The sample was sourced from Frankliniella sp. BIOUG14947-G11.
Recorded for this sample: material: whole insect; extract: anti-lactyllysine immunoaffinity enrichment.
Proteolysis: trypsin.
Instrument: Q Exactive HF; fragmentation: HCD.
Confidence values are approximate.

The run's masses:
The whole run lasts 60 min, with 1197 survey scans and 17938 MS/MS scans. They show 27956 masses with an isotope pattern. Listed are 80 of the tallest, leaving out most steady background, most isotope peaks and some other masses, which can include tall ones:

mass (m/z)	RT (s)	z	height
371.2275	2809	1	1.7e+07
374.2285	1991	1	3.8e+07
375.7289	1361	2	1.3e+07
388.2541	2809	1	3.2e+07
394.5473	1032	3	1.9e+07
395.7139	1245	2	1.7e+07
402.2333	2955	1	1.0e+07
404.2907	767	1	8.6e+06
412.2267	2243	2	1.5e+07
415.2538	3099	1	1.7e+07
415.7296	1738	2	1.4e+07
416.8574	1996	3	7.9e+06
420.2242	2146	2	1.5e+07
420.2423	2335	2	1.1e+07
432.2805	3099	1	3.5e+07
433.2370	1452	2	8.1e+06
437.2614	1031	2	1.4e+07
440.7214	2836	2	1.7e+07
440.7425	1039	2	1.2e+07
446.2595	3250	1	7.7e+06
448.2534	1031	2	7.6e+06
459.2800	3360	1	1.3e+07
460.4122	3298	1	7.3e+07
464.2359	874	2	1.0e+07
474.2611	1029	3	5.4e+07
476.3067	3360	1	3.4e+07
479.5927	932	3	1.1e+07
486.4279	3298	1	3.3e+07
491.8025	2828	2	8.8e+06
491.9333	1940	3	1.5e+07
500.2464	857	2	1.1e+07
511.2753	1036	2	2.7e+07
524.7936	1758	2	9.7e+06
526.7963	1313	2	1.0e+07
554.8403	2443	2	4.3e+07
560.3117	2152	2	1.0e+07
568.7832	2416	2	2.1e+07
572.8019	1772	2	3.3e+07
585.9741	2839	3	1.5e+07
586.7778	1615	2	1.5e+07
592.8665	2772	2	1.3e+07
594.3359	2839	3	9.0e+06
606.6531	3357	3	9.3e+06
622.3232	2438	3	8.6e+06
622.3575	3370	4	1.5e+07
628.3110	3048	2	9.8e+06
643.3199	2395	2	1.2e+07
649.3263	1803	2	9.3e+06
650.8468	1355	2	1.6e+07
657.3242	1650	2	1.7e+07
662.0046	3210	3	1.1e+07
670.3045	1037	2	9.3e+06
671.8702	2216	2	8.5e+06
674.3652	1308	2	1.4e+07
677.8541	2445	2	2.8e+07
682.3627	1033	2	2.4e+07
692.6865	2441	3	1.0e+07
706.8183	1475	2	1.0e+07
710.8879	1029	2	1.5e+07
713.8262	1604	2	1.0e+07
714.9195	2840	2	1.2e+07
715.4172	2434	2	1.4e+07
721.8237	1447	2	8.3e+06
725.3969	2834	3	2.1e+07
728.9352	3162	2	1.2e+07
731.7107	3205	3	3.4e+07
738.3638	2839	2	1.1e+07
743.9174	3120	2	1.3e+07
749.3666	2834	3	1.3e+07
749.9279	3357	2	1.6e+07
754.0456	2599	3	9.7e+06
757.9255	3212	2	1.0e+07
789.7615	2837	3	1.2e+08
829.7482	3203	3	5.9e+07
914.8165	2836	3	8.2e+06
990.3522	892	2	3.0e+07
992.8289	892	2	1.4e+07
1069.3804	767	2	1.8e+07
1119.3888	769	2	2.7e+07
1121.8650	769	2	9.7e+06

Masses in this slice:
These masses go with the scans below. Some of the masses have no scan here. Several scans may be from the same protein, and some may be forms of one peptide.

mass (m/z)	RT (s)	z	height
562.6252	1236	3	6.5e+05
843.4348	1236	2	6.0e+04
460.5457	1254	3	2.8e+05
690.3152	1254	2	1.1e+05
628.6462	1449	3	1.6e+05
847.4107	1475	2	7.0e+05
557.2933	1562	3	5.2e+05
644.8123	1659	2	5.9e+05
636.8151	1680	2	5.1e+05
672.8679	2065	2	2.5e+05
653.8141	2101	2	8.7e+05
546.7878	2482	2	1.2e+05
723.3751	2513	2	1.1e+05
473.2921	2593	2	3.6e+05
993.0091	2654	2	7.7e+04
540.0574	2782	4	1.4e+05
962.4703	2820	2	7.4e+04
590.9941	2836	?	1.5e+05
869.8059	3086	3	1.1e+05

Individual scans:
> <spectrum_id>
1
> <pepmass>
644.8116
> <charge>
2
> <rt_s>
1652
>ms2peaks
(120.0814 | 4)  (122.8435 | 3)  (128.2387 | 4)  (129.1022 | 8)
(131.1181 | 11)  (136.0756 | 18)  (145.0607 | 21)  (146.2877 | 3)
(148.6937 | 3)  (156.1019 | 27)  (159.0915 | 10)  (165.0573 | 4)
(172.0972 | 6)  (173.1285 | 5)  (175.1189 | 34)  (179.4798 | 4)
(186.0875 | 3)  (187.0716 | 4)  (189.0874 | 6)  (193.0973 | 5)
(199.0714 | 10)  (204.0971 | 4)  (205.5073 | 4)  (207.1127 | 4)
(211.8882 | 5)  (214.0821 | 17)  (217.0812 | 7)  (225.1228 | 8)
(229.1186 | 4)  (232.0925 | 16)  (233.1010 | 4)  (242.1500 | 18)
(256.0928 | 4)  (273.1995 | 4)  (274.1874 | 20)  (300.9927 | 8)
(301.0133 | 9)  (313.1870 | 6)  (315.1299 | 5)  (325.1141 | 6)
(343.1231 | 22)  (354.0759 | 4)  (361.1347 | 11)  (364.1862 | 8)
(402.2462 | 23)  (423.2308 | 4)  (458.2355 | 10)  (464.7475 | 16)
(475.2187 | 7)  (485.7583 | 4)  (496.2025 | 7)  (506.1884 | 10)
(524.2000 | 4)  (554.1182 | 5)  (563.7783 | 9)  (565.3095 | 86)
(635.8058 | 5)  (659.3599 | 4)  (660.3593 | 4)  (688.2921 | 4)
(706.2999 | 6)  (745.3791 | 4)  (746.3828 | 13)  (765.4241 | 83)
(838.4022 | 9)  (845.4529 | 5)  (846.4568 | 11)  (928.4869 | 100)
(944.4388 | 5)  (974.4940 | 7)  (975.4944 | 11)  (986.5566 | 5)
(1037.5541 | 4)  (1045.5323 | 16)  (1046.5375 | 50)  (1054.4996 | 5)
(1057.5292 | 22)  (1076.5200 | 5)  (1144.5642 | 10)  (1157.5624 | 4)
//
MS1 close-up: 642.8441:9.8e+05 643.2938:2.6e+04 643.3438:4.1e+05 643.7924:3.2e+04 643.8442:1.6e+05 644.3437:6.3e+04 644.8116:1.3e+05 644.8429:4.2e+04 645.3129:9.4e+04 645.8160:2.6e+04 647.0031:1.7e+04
Proposed peptide: SGSEYK(+72.02)YQVR (prob. 90%)
Protein: a variant or close relative of Vitellogenin-1 (LOC113202497, A0A6J1RUH2, Frankliniella occidentalis)
Interpreted peaks: immonium Y (136.0756), b2 (145.0607), y1 (175.1189), int. SE-CO (189.0874), int. SE-H2O (199.0714), a3 (204.0971), b3-H2O (214.0821), int. SE (217.0812), b3 (232.0925), y2 (274.1874), b4-H2O (343.1231), b4 (361.1347), int. YK(+72.02) (364.1862), y3 (402.2462), y6^2 (464.7475), a5 (496.2025), b5-H2O (506.1884), b5 (524.2000), y8-H2O^2 (563.7783), y4 (565.3095), parent-H2O^2 (635.8058), b6-H2O (706.2999), y5 (765.4241), y6 (928.4869), y7 (1057.5292), y8 (1144.5642)

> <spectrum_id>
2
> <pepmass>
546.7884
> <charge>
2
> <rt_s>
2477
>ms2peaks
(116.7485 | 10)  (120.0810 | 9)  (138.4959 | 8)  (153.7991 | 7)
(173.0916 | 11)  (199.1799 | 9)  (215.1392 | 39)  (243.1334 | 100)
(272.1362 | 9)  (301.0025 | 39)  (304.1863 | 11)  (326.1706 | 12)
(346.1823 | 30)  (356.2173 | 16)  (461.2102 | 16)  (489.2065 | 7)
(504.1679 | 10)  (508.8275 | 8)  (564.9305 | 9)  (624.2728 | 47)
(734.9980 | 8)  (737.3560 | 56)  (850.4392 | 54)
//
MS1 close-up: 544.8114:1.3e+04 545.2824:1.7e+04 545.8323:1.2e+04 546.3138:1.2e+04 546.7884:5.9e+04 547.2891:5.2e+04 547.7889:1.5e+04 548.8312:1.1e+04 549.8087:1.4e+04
Proposed peptide: IEILYDGNR (prob. 50%); LEILYDGNR (prob. 50%)
Protein: a variant or close relative of Vitellogenin-1 (LOC113202497, A0A6J1RUH2, Frankliniella occidentalis)
Interpreted peaks, assuming the first: a2 (215.1392), b2 (243.1334), y2-NH3 (272.1362), y3 (346.1823), b3 (356.2173), y4 (461.2102), y5 (624.2728), y6 (737.3560), y7 (850.4392)

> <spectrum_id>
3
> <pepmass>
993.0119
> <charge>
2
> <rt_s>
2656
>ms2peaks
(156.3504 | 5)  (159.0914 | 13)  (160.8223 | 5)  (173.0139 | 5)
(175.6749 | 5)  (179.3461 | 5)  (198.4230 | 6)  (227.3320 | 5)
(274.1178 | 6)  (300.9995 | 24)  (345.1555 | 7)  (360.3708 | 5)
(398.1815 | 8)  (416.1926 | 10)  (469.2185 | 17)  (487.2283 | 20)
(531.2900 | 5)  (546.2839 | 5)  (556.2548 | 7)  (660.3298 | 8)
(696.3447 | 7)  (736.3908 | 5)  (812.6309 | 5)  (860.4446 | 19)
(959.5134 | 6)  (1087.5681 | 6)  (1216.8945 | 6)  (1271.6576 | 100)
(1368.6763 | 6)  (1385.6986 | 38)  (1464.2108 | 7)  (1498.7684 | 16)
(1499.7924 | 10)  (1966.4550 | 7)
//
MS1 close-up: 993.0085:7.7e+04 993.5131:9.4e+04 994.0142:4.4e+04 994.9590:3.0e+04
Proposed peptide: AASWAINPSGAVK(+72.02)EQQQK (prob. 90%)
Protein: a variant or close relative of Vitellogenin-1 (LOC113202497, A0A6J1RUH2, Frankliniella occidentalis)
Interpreted peaks: immonium W (159.0914), int. SW (274.1178), int. ASW (345.1555), b4-H2O (398.1815), b4 (416.1926), b5-H2O (469.2185), b5 (487.2283), y4 (531.2900), y5 (660.3298), b7-H2O (696.3447), y6 (860.4446), y7 (959.5134), y9 (1087.5681), y11 (1271.6576), y12-NH3 (1368.6763), y12 (1385.6986)

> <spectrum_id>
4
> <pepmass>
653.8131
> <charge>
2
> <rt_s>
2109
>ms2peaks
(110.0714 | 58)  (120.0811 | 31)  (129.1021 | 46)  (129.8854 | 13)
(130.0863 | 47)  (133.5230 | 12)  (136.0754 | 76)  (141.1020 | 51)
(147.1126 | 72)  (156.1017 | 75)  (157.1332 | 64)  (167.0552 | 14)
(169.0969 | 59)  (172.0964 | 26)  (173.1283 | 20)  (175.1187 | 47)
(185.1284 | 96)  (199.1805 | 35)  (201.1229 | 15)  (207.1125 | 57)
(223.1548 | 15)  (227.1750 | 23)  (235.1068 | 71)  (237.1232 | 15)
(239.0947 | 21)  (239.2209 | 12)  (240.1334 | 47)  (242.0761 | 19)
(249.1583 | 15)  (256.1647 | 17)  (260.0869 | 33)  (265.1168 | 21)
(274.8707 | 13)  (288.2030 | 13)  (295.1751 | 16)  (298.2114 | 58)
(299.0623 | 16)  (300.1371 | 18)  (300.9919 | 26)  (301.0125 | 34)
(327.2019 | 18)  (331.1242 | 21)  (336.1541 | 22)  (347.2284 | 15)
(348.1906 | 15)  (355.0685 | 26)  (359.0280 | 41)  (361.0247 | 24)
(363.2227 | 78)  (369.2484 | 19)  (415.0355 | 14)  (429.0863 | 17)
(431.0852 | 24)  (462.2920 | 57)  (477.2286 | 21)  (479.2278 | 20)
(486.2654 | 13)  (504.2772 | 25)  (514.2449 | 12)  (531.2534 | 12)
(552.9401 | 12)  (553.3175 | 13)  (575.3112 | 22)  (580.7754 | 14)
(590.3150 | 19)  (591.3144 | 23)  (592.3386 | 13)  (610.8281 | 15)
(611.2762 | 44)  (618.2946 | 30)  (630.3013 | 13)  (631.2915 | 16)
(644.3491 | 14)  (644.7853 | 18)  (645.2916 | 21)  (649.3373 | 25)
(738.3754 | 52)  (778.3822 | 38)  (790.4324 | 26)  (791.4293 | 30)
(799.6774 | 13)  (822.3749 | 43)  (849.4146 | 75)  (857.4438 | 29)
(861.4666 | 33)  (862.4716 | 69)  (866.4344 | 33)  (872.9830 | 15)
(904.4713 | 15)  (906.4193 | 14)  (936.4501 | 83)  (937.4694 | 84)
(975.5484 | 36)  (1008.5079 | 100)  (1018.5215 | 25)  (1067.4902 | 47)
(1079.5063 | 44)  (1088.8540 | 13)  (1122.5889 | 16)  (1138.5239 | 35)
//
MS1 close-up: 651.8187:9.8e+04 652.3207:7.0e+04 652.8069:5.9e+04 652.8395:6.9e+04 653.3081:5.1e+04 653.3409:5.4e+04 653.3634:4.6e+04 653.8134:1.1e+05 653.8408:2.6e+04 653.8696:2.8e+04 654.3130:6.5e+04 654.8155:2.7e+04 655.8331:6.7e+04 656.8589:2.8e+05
Proposed peptide: APAMSAEFNNVR (prob. 99%)
Protein: a variant or close relative of Vitellogenin-1 (LOC113202497, A0A6J1RUH2, Frankliniella occidentalis)
Interpreted peaks: immonium F (120.0811), a2 (141.1020), b2 (169.0969), y1 (175.1187), b3 (240.1334), y11^2 (618.2946), parent-NH3^2 (645.2916), y5 (649.3373), y6 (778.3822), y7 (849.4146), y8 (936.4501), y9 (1067.4902), y10 (1138.5239)

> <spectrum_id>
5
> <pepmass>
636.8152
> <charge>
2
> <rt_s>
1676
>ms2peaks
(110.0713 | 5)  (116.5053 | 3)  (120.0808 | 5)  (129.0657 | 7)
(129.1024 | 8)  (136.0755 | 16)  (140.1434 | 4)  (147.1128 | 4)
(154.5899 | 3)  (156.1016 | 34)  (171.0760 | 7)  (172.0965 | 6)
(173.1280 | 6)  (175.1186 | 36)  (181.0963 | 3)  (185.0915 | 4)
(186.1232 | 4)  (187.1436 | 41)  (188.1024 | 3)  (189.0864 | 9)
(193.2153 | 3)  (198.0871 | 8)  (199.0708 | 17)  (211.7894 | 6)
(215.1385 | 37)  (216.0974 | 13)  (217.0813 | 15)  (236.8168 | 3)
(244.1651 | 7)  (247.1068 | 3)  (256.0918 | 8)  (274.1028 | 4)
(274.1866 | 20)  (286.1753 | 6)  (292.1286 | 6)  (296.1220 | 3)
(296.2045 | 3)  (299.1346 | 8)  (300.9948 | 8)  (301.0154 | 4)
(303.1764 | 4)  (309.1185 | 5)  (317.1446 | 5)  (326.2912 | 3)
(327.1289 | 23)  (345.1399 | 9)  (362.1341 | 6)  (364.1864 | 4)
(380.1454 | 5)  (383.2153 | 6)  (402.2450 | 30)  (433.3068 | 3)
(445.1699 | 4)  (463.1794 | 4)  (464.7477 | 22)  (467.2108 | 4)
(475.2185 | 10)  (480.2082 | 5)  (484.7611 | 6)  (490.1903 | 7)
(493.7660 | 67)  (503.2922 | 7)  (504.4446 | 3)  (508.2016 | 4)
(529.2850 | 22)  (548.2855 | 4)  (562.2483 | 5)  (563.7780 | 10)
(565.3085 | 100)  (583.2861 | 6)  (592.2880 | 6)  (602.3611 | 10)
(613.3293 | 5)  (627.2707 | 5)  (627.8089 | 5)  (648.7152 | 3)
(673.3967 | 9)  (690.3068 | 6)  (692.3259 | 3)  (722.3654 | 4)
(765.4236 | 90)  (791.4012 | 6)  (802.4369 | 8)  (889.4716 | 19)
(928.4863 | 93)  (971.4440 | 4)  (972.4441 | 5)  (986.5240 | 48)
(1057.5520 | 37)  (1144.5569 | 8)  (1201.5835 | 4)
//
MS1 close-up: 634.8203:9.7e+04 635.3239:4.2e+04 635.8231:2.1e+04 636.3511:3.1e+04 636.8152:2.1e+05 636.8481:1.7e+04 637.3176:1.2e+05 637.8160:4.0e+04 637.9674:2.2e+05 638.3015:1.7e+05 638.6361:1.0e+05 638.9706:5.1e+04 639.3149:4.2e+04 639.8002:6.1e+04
Proposed peptide: AGSEYK(+72.02)YQVR (prob. 90%)
Protein: a variant or close relative of Vitellogenin-1 (LOC113202497, A0A6J1RUH2, Frankliniella occidentalis)
Interpreted peaks: b2 (129.0657), immonium Y (136.0755), y1 (175.1186), a3 (188.1024), int. SE-CO (189.0864), b3-H2O (198.0871), int. SE-H2O (199.0708), b3 (216.0974), int. SE (217.0813), int. GSE-H2O (256.0918), int. GSE (274.1028), y2 (274.1866), int. YQ (292.1286), a4 (317.1446), b4-H2O (327.1289), b4 (345.1399), int. SEY-H2O (362.1341), int. YK(+72.02) (364.1864), int. SEY (380.1454), y5^2 (383.2153), y3 (402.2450), y6^2 (464.7477), a5 (480.2082), b5-H2O (490.1903), b5 (508.2016), y4-NH3 (548.2855), y8-H2O^2 (563.7780), y4 (565.3085), y9-H2O^2 (592.2880), parent-H2O^2 (627.8089), b6-H2O (690.3068), y5 (765.4236), y6 (928.4863), y8 (1144.5569), y9 (1201.5835)

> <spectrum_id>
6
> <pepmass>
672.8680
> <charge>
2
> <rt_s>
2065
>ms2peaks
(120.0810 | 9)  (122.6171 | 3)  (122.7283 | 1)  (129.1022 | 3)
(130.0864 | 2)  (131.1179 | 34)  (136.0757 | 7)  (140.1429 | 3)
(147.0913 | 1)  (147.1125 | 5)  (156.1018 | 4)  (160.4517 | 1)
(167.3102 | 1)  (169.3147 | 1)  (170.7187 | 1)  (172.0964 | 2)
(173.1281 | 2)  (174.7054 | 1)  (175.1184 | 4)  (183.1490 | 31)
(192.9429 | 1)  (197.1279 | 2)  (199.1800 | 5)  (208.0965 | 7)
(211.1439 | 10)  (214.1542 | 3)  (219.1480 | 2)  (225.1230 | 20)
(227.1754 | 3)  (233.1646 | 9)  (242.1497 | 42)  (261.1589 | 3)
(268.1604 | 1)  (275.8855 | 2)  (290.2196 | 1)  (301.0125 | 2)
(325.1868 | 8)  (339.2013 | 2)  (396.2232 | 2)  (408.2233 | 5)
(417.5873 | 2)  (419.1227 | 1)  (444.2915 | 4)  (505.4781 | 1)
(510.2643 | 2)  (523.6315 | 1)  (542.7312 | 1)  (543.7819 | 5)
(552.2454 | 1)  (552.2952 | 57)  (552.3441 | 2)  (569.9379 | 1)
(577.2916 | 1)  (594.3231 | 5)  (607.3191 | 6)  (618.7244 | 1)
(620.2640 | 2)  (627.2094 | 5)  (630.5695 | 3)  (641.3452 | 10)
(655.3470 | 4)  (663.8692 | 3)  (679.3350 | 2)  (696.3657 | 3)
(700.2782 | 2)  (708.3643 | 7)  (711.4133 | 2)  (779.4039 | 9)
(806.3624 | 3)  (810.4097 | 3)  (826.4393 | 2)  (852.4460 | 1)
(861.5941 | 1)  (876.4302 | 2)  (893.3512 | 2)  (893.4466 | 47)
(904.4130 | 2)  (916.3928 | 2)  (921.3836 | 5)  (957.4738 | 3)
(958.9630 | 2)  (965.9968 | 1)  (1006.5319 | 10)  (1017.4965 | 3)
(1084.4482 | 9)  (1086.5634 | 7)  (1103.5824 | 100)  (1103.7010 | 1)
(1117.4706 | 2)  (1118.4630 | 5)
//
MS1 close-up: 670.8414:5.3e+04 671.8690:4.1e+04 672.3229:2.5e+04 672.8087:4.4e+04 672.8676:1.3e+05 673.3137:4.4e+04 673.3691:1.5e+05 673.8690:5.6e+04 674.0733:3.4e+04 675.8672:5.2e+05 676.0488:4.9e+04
Proposed peptide: LQPINANK(+58.01)NFK (prob. 75%); other (prob. 25%)
Protein: a variant or close relative of Vitellogenin-1 (LOC113202497, A0A6J1RUH2, Frankliniella occidentalis), if the peptide is right
Interpreted peaks: immonium F (120.0810), y1-H2O (129.1022), y1-NH3 (130.0864), y1 (147.1125), int. PI-CO (183.1490), int. PI (211.1439), a2 (214.1542), b2-NH3 (225.1230), b2 (242.1497), int. PIN (325.1868), b3 (339.2013), int. PINA (396.2232), y3 (408.2233), int. PINAN (510.2643), y9-NH3^2 (543.7819), y9^2 (552.2952), y4-NH3 (577.2916), y4 (594.3231), int. PINANK(+58.01) (696.3657), y5 (708.3643), y6 (779.4039), y7 (893.4466), y8 (1006.5319), y9-NH3 (1086.5634), y9 (1103.5824)

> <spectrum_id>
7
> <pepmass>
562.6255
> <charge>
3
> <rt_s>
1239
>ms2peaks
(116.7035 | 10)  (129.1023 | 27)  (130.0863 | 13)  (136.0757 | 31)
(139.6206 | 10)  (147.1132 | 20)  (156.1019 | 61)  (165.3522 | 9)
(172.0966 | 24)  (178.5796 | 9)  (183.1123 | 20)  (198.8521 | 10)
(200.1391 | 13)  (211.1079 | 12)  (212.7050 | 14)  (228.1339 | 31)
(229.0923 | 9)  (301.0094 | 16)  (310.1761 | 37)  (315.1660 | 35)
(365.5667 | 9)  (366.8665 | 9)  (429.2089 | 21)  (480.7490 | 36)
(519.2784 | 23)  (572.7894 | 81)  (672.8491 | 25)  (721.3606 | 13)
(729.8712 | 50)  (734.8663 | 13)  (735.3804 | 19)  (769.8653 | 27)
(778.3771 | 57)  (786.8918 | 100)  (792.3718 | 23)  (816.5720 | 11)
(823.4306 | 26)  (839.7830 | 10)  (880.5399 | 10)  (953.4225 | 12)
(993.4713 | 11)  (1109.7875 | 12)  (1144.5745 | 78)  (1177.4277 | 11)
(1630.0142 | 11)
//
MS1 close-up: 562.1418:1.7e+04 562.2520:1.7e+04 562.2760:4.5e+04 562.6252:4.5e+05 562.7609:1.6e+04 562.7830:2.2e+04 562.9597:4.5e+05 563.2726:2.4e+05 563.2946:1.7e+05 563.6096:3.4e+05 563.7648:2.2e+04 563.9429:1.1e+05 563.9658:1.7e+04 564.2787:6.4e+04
Proposed peptide: INNK(+72.02)PSHGSVNGVYK (prob. 90%)
Protein: a variant or close relative of Vitellogenin-1 (LOC113202497, A0A6J1RUH2, Frankliniella occidentalis)
Interpreted peaks: y1-H2O (129.1023), y1-NH3 (130.0863), immonium Y (136.0757), y1 (147.1132), a2 (200.1391), b2-NH3 (211.1079), b2 (228.1339), int. NN (229.0923), y2 (310.1761), int. NK(+72.02) (315.1660), int. NNK(+72.02) (429.2089), y9^2 (480.7490), y11^2 (572.7894), y12^2 (672.8491), y13-NH3^2 (721.3606), y13^2 (729.8712), y14-NH3^2 (778.3771), y14^2 (786.8918), y8 (823.4306), y11 (1144.5745)

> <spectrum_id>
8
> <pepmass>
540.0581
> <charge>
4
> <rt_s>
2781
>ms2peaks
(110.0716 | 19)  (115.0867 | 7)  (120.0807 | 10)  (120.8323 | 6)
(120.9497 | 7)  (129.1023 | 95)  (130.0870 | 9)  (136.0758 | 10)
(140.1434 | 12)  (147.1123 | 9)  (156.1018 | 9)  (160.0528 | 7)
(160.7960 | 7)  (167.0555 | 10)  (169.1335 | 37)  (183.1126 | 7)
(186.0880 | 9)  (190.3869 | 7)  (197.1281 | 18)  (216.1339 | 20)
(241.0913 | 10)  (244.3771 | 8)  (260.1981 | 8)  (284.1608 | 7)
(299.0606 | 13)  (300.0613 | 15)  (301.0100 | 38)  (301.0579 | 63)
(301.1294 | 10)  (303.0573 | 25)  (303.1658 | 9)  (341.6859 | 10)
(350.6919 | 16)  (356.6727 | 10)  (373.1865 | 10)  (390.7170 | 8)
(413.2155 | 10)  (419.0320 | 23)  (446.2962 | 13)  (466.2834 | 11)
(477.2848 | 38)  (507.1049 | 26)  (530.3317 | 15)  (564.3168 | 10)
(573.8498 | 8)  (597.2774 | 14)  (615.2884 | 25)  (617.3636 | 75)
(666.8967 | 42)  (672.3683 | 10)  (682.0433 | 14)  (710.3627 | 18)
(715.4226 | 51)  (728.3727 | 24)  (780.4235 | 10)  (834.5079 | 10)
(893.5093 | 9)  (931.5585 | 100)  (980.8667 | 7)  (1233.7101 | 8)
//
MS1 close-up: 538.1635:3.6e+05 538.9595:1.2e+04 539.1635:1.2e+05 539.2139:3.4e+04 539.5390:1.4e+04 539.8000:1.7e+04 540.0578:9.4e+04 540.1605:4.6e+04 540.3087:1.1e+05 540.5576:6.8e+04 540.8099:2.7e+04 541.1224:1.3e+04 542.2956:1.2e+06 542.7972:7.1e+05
Proposed peptide: LNYHSLPVSSKPFQIK(+58.01)LK (prob. 75%); other (prob. 25%)
Protein: a variant or close relative of Vitellogenin-1 (LOC113202497, A0A6J1RUH2, Frankliniella occidentalis), if the peptide is right
Interpreted peaks: immonium H (110.0716), immonium F (120.0807), y1-H2O (129.1023), y1-NH3 (130.0870), immonium Y (136.0758), y1 (147.1123), int. PV-CO (169.1335), int. PV (197.1281), int. SK (216.1339), y2 (260.1981), int. PVS (284.1608), int. YH (301.1294), int. SSK (303.1658), b3-H2O (373.1865), b7^2 (413.2155), y3 (446.2962), y7^2 (466.2834), y12^3 (477.2848), y8^2 (530.3317), y9^2 (573.8498), b5-H2O (597.2774), b5 (615.2884), y10^2 (617.3636), y11^2 (666.8967), int. PFQIK(+58.01) (672.3683), y17^3 (682.0433), b6-H2O (710.3627), y12^2 (715.4226), b6 (728.3727), y6 (834.5079), y7 (931.5585), y10 (1233.7101)

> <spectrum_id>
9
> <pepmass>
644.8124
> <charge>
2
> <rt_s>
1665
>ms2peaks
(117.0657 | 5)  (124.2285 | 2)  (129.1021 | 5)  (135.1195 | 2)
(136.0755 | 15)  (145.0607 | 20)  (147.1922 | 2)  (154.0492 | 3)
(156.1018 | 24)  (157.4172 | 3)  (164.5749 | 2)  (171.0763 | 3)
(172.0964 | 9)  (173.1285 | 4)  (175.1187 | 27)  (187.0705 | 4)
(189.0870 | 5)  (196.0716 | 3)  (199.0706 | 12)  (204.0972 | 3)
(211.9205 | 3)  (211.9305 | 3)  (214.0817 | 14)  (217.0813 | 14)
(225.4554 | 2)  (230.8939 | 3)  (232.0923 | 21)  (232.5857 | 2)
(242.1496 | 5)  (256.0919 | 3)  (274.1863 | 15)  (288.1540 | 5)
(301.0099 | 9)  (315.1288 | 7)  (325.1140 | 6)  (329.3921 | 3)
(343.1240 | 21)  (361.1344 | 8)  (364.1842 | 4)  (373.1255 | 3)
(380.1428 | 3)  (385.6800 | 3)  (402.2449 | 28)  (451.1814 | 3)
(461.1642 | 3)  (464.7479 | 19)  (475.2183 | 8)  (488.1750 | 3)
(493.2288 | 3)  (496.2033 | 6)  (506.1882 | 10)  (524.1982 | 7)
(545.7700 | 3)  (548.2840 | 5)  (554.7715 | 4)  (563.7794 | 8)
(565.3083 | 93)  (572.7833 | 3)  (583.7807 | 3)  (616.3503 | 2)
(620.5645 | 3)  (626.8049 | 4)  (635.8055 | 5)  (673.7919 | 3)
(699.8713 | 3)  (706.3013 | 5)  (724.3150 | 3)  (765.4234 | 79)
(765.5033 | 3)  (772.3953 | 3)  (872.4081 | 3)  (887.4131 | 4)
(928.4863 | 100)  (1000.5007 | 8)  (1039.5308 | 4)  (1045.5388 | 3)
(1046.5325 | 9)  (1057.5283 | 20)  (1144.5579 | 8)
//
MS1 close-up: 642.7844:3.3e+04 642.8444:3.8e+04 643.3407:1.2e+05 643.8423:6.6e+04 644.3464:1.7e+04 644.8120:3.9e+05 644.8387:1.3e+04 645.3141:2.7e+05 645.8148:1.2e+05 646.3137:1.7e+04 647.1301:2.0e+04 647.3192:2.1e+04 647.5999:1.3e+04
Same precursor as scan 1 and at about the same time. Shared peaks include scan 1's y2, y3, y4, y5, y6, y6^2, y7 and y8.
Proposed peptide: SGSEYK(+72.02)YQVR (prob. 90%)
Protein: a variant or close relative of Vitellogenin-1 (LOC113202497, A0A6J1RUH2, Frankliniella occidentalis)
Interpreted peaks: a2 (117.0657), immonium Y (136.0755), b2 (145.0607), y1 (175.1187), int. SE-CO (189.0870), int. SE-H2O (199.0706), a3 (204.0972), b3-H2O (214.0817), int. SE (217.0813), b3 (232.0923), y2 (274.1863), b4-H2O (343.1240), b4 (361.1344), int. YK(+72.02) (364.1842), int. SEY (380.1428), y3 (402.2449), y6^2 (464.7479), int. EYK(+72.02)-H2O (475.2183), int. EYK(+72.02) (493.2288), a5 (496.2033), b5-H2O (506.1882), b5 (524.1982), y4-NH3 (548.2840), y8-H2O^2 (563.7794), y4 (565.3083), y8^2 (572.7833), parent-H2O^2 (635.8055), b6-H2O (706.3013), b6 (724.3150), y5 (765.4234), y6 (928.4863), y7 (1057.5283), y8 (1144.5579)

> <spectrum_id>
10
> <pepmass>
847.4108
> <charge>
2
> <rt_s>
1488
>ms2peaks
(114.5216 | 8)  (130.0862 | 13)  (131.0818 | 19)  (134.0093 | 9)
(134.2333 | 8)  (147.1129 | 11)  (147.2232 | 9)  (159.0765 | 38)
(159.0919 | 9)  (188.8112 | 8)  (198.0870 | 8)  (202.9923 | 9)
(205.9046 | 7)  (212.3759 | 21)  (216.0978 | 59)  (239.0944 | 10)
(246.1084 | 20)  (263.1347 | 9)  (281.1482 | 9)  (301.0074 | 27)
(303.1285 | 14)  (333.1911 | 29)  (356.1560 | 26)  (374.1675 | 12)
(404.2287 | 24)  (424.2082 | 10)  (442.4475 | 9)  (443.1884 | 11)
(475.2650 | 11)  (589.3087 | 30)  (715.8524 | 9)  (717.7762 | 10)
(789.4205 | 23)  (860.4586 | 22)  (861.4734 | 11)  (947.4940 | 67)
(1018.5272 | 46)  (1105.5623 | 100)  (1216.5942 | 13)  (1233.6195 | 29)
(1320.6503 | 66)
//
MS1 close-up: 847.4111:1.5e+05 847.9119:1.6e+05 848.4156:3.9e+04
Proposed peptide: SASQSQSASAK(+72.02)NAAWK (prob. 90%)
Protein: a variant or close relative of Vitellogenin-1 (LOC113202497, A0A6J1RUH2, Frankliniella occidentalis)
Interpreted peaks: y1-NH3 (130.0862), a2 (131.0818), y1 (147.1129), b2 (159.0765), immonium W (159.0919), int. SQ-H2O (198.0870), int. SQ (216.0978), b3 (246.1084), int. SQS (303.1285), y2 (333.1911), b4-H2O (356.1560), b4 (374.1675), y3 (404.2287), b5-H2O (443.1884), y4 (475.2650), y5 (589.3087), y13-H2O^2 (715.8524), y6 (789.4205), y7 (860.4586), y8 (947.4940), y9 (1018.5272), y10 (1105.5623), y11-NH3 (1216.5942), y11 (1233.6195), y12 (1320.6503)

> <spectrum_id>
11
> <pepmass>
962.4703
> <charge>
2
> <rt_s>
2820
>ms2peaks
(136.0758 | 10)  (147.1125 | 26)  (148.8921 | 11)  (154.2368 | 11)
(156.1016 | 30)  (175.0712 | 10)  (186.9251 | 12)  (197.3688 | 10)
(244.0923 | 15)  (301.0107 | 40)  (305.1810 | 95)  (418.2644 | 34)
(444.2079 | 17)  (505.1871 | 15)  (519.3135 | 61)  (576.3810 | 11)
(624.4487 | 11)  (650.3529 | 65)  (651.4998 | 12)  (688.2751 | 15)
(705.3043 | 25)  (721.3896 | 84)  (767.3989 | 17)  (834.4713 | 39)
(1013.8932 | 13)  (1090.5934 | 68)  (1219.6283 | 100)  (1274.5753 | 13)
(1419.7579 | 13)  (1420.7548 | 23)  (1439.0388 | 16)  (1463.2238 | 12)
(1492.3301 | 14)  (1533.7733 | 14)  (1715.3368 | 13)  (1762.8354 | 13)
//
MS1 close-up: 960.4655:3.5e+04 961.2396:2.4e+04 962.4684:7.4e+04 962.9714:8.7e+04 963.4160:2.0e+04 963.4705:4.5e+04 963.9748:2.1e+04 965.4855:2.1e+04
Proposed peptide: SSSENK(+72.02)EQQLAMTLSAK (prob. 45%); SSSENK(+72.02)EQQLAMTISAK (prob. 45%)
Protein: a variant or close relative of Vitellogenin-1 (LOC113202497, A0A6J1RUH2, Frankliniella occidentalis)
Interpreted peaks, assuming the first: y1 (147.1125), b2 (175.0712), b3-H2O (244.0923), y3 (305.1810), y4 (418.2644), int. ENK(+72.02) (444.2079), b5 (505.1871), y5 (519.3135), y6 (650.3529), b6-NH3 (688.2751), b6 (705.3043), y7 (721.3896), y13^2 (767.3989), y8 (834.4713), y10 (1090.5934), y11 (1219.6283), b11 (1274.5753), y12 (1419.7579)

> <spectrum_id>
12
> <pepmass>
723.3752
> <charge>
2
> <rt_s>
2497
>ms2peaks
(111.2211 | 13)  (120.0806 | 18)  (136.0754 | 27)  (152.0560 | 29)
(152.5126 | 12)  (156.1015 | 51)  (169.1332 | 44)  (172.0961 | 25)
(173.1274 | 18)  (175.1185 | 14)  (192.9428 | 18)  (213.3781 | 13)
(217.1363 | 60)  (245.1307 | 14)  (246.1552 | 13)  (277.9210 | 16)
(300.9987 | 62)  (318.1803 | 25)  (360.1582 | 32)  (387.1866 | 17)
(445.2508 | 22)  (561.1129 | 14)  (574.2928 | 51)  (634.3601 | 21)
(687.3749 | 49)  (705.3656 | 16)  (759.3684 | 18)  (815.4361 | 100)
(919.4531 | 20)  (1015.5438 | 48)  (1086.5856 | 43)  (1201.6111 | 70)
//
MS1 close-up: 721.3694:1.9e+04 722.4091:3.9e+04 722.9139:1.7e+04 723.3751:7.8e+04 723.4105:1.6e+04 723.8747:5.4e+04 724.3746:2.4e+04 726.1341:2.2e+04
Proposed peptide: IMDAK(+72.02)QIEQAAR (prob. 90%)
Protein: a variant or close relative of Vitellogenin-1 (LOC113202497, A0A6J1RUH2, Frankliniella occidentalis)
Interpreted peaks: y1 (175.1185), a2 (217.1363), b2 (245.1307), y2 (246.1552), b3 (360.1582), int. DAK(+72.02) (387.1866), y4 (445.2508), y5 (574.2928), y6 (687.3749), b6 (759.3684), y7 (815.4361), y8 (1015.5438), y9 (1086.5856), y10 (1201.6111)

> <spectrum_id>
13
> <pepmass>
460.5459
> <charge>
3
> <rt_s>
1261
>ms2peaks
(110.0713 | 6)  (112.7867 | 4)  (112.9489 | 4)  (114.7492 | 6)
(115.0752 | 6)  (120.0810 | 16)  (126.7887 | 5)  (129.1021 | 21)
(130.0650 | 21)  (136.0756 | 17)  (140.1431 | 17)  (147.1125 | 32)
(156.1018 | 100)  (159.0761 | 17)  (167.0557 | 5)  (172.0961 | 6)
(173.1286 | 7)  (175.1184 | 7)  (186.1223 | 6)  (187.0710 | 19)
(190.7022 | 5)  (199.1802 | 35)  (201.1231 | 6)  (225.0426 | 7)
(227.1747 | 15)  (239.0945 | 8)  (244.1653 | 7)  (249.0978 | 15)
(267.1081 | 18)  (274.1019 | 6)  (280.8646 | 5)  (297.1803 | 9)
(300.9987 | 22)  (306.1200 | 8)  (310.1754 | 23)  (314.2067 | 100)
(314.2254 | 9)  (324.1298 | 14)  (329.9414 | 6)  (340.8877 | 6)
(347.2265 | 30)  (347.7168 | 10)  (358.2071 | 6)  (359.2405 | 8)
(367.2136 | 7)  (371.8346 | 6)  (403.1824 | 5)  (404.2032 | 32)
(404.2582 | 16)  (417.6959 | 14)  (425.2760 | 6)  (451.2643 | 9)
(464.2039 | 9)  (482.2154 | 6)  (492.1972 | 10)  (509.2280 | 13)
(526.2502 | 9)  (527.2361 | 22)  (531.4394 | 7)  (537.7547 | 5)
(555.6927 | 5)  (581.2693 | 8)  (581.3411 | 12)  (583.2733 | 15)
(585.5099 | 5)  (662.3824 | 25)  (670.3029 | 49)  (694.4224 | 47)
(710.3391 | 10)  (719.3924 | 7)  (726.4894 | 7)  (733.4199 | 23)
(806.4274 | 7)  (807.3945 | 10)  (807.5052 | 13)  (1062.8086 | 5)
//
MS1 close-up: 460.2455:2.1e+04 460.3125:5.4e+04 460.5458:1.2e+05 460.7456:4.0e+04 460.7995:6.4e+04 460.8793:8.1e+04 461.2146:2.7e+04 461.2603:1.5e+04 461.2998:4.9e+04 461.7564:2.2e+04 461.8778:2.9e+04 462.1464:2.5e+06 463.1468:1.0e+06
Proposed peptide: EHGWK(+72.02)SGSEYK (prob. 90%)
Protein: a variant or close relative of Vitellogenin-1 (LOC113202497, A0A6J1RUH2, Frankliniella occidentalis)
Interpreted peaks: immonium H (110.0713), y1-H2O (129.1021), immonium Y (136.0756), y1 (147.1125), b2-H2O (249.0978), b2 (267.1081), int. GSE (274.1019), b3-H2O (306.1200), y2 (310.1754), b3 (324.1298), b4-H2O (492.1972), y4-NH3 (509.2280), y4 (526.2502), y5 (583.2733), y6 (670.3029)

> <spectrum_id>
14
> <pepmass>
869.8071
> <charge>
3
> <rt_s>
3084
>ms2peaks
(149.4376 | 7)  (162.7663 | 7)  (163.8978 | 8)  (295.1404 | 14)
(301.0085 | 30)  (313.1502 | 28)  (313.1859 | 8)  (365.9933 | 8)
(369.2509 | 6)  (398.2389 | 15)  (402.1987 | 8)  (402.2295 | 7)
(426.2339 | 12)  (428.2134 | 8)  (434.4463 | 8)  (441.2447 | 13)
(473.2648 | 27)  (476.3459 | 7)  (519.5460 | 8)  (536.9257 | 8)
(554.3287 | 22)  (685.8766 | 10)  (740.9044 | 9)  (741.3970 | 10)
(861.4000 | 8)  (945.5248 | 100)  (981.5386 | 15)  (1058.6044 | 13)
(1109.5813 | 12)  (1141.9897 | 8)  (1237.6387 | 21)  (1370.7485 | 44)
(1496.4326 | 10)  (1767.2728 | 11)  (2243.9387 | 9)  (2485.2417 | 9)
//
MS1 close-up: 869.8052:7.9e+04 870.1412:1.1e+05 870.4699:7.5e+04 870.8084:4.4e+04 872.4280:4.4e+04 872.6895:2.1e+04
Proposed peptide: IAQQIGQELQQPSQ(+0.98)IPEK(+86.04)ATLAK picked at isotope +1 (prob. 30%); IAQQIGQELQQ(+0.98)PSQIPEK(+86.04)ATLAK picked at isotope +1 (prob. 5%); other (prob. 65%)
Protein: a variant or close relative of Vitellogenin-1 (LOC113202497, A0A6J1RUH2, Frankliniella occidentalis), if the peptide is right
Interpreted peaks, assuming the first: b3 (313.1859), b4 (441.2447), b5 (554.3287), y13-NH3^2 (740.9044), b9 (981.5386), b10 (1109.5813), b11 (1237.6387)

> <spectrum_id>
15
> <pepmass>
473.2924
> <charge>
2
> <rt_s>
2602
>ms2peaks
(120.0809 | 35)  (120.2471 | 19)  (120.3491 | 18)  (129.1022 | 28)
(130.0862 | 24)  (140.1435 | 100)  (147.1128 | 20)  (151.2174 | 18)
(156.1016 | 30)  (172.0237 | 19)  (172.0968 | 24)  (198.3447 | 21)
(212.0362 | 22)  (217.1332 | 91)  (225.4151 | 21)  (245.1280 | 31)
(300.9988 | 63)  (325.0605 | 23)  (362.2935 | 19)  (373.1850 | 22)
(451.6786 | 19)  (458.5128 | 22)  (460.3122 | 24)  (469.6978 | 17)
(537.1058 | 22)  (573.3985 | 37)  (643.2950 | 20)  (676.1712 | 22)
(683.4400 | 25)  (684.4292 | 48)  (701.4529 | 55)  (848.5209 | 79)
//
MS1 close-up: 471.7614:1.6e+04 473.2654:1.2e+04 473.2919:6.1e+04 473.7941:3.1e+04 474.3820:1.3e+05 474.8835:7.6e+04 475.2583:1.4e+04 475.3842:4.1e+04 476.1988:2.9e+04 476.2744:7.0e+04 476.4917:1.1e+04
Proposed peptide: PFQIK(+72.02)LK (prob. 90%)
Protein: a variant or close relative of Vitellogenin-1 (LOC113202497, A0A6J1RUH2, Frankliniella occidentalis)
Interpreted peaks: immonium F (120.0809), y1-H2O (129.1022), y1-NH3 (130.0862), y1 (147.1128), a2 (217.1332), b2 (245.1280), b3 (373.1850), y3 (460.3122), y4 (573.3985), y5-NH3 (684.4292), y5 (701.4529), y6 (848.5209)

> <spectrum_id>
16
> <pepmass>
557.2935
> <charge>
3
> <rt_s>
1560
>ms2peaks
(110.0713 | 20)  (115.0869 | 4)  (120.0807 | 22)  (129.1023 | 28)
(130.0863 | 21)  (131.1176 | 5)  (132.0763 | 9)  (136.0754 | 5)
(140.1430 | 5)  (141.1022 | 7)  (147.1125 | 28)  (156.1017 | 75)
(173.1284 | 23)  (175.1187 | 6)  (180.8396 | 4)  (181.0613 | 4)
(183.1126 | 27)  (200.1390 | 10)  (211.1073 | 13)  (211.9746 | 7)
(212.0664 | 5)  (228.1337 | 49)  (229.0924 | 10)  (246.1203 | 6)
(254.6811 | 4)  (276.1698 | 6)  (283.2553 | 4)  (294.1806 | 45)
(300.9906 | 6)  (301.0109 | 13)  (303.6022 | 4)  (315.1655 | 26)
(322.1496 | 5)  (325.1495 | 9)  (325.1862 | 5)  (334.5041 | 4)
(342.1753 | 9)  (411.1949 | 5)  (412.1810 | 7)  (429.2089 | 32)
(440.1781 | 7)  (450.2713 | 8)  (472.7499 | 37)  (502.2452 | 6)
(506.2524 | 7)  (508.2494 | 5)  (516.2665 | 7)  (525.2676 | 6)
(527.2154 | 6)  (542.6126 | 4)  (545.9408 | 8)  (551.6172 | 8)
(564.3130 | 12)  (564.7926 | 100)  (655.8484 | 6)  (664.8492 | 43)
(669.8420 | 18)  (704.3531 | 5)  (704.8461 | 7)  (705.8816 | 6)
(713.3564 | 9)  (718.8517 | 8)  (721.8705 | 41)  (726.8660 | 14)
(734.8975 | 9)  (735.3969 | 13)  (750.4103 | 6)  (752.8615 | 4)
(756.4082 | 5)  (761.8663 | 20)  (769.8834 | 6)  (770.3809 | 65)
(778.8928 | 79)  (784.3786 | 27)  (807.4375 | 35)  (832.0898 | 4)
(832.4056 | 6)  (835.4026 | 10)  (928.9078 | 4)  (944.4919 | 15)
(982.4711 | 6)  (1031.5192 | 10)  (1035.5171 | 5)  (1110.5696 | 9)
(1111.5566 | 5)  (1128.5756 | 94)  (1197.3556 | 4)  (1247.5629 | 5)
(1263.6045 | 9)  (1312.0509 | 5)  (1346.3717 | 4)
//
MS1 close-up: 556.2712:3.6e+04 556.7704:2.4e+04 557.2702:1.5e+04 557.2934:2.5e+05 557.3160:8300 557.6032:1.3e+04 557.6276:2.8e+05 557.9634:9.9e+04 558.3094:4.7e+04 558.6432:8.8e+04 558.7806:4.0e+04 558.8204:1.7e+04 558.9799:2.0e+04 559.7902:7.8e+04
Proposed peptide: INNK(+72.02)PSHGSVNGVFK (prob. 90%)
Protein: a variant or close relative of Vitellogenin-1 (LOC113202497, A0A6J1RUH2, Frankliniella occidentalis)
Interpreted peaks: immonium H (110.0713), immonium F (120.0807), y1-H2O (129.1023), y1-NH3 (130.0863), y1 (147.1125), a2 (200.1390), b2-NH3 (211.1073), b2 (228.1337), int. NN (229.0924), y2-H2O (276.1698), y2 (294.1806), int. NK(+72.02) (315.1655), int. PSH (322.1496), b3-NH3 (325.1495), b3 (342.1753), int. NNK(+72.02) (429.2089), y4 (450.2713), y9^2 (472.7499), y10^2 (516.2665), b4-NH3 (525.2676), parent-NH3^3 (551.6172), y5 (564.3130), y11^2 (564.7926), y12-H2O^2 (655.8484), y12^2 (664.8492), y13-NH3^2 (713.3564), y13^2 (721.8705), y7 (750.4103), y14-H2O^2 (769.8834), y14-NH3^2 (770.3809), y14^2 (778.8928), y8 (807.4375), y9 (944.4919), y10 (1031.5192), y11-H2O (1110.5696), y11-NH3 (1111.5566), y11 (1128.5756)

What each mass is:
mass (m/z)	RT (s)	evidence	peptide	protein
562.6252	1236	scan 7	INNK(+72.02)PSHGSVNGVYK	a variant or close relative of Vitellogenin-1 (A0A6J1RUH2)
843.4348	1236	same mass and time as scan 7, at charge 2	INNK(+72.02)PSHGSVNGVYK	a variant or close relative of Vitellogenin-1 (A0A6J1RUH2)
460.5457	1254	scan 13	EHGWK(+72.02)SGSEYK	a variant or close relative of Vitellogenin-1 (A0A6J1RUH2)
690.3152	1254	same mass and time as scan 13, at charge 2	EHGWK(+72.02)SGSEYK	a variant or close relative of Vitellogenin-1 (A0A6J1RUH2)
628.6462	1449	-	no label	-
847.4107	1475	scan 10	SASQSQSASAK(+72.02)NAAWK	a variant or close relative of Vitellogenin-1 (A0A6J1RUH2)
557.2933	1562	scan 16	INNK(+72.02)PSHGSVNGVFK	a variant or close relative of Vitellogenin-1 (A0A6J1RUH2)
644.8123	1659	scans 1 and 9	SGSEYK(+72.02)YQVR	a variant or close relative of Vitellogenin-1 (A0A6J1RUH2)
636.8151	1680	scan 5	AGSEYK(+72.02)YQVR	a variant or close relative of Vitellogenin-1 (A0A6J1RUH2)
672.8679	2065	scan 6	LQPINANK(+58.01)NFK (uncertain)	a variant or close relative of Vitellogenin-1 (A0A6J1RUH2), if the peptide is right
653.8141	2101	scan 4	APAMSAEFNNVR	a variant or close relative of Vitellogenin-1 (A0A6J1RUH2)
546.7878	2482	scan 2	IEILYDGNR (I or L uncertain)	a variant or close relative of Vitellogenin-1 (A0A6J1RUH2)
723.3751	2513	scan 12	IMDAK(+72.02)QIEQAAR	a variant or close relative of Vitellogenin-1 (A0A6J1RUH2)
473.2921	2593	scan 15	PFQIK(+72.02)LK	a variant or close relative of Vitellogenin-1 (A0A6J1RUH2)
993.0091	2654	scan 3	AASWAINPSGAVK(+72.02)EQQQK	a variant or close relative of Vitellogenin-1 (A0A6J1RUH2)
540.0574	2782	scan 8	LNYHSLPVSSKPFQIK(+58.01)LK (uncertain)	a variant or close relative of Vitellogenin-1 (A0A6J1RUH2), if the peptide is right
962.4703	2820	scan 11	SSSENK(+72.02)EQQLAMTLSAK (I or L uncertain)	a variant or close relative of Vitellogenin-1 (A0A6J1RUH2)
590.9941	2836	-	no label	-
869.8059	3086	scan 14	IAQQIGQELQQPSQ(+0.98)IPEK(+86.04)ATLAK picked at isotope +1 (only a guess)	a variant or close relative of Vitellogenin-1 (A0A6J1RUH2), if the peptide is right

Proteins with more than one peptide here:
- Scans 1, 2, 3, 4, 5, 7, 9, 10, 11, 12, 13, 15 and 16: 12 peptides of Vitellogenin-1 (LOC113202497, A0A6J1RUH2, Frankliniella occidentalis) or of its close relatives. Scans 6, 8 and 14 may belong here too.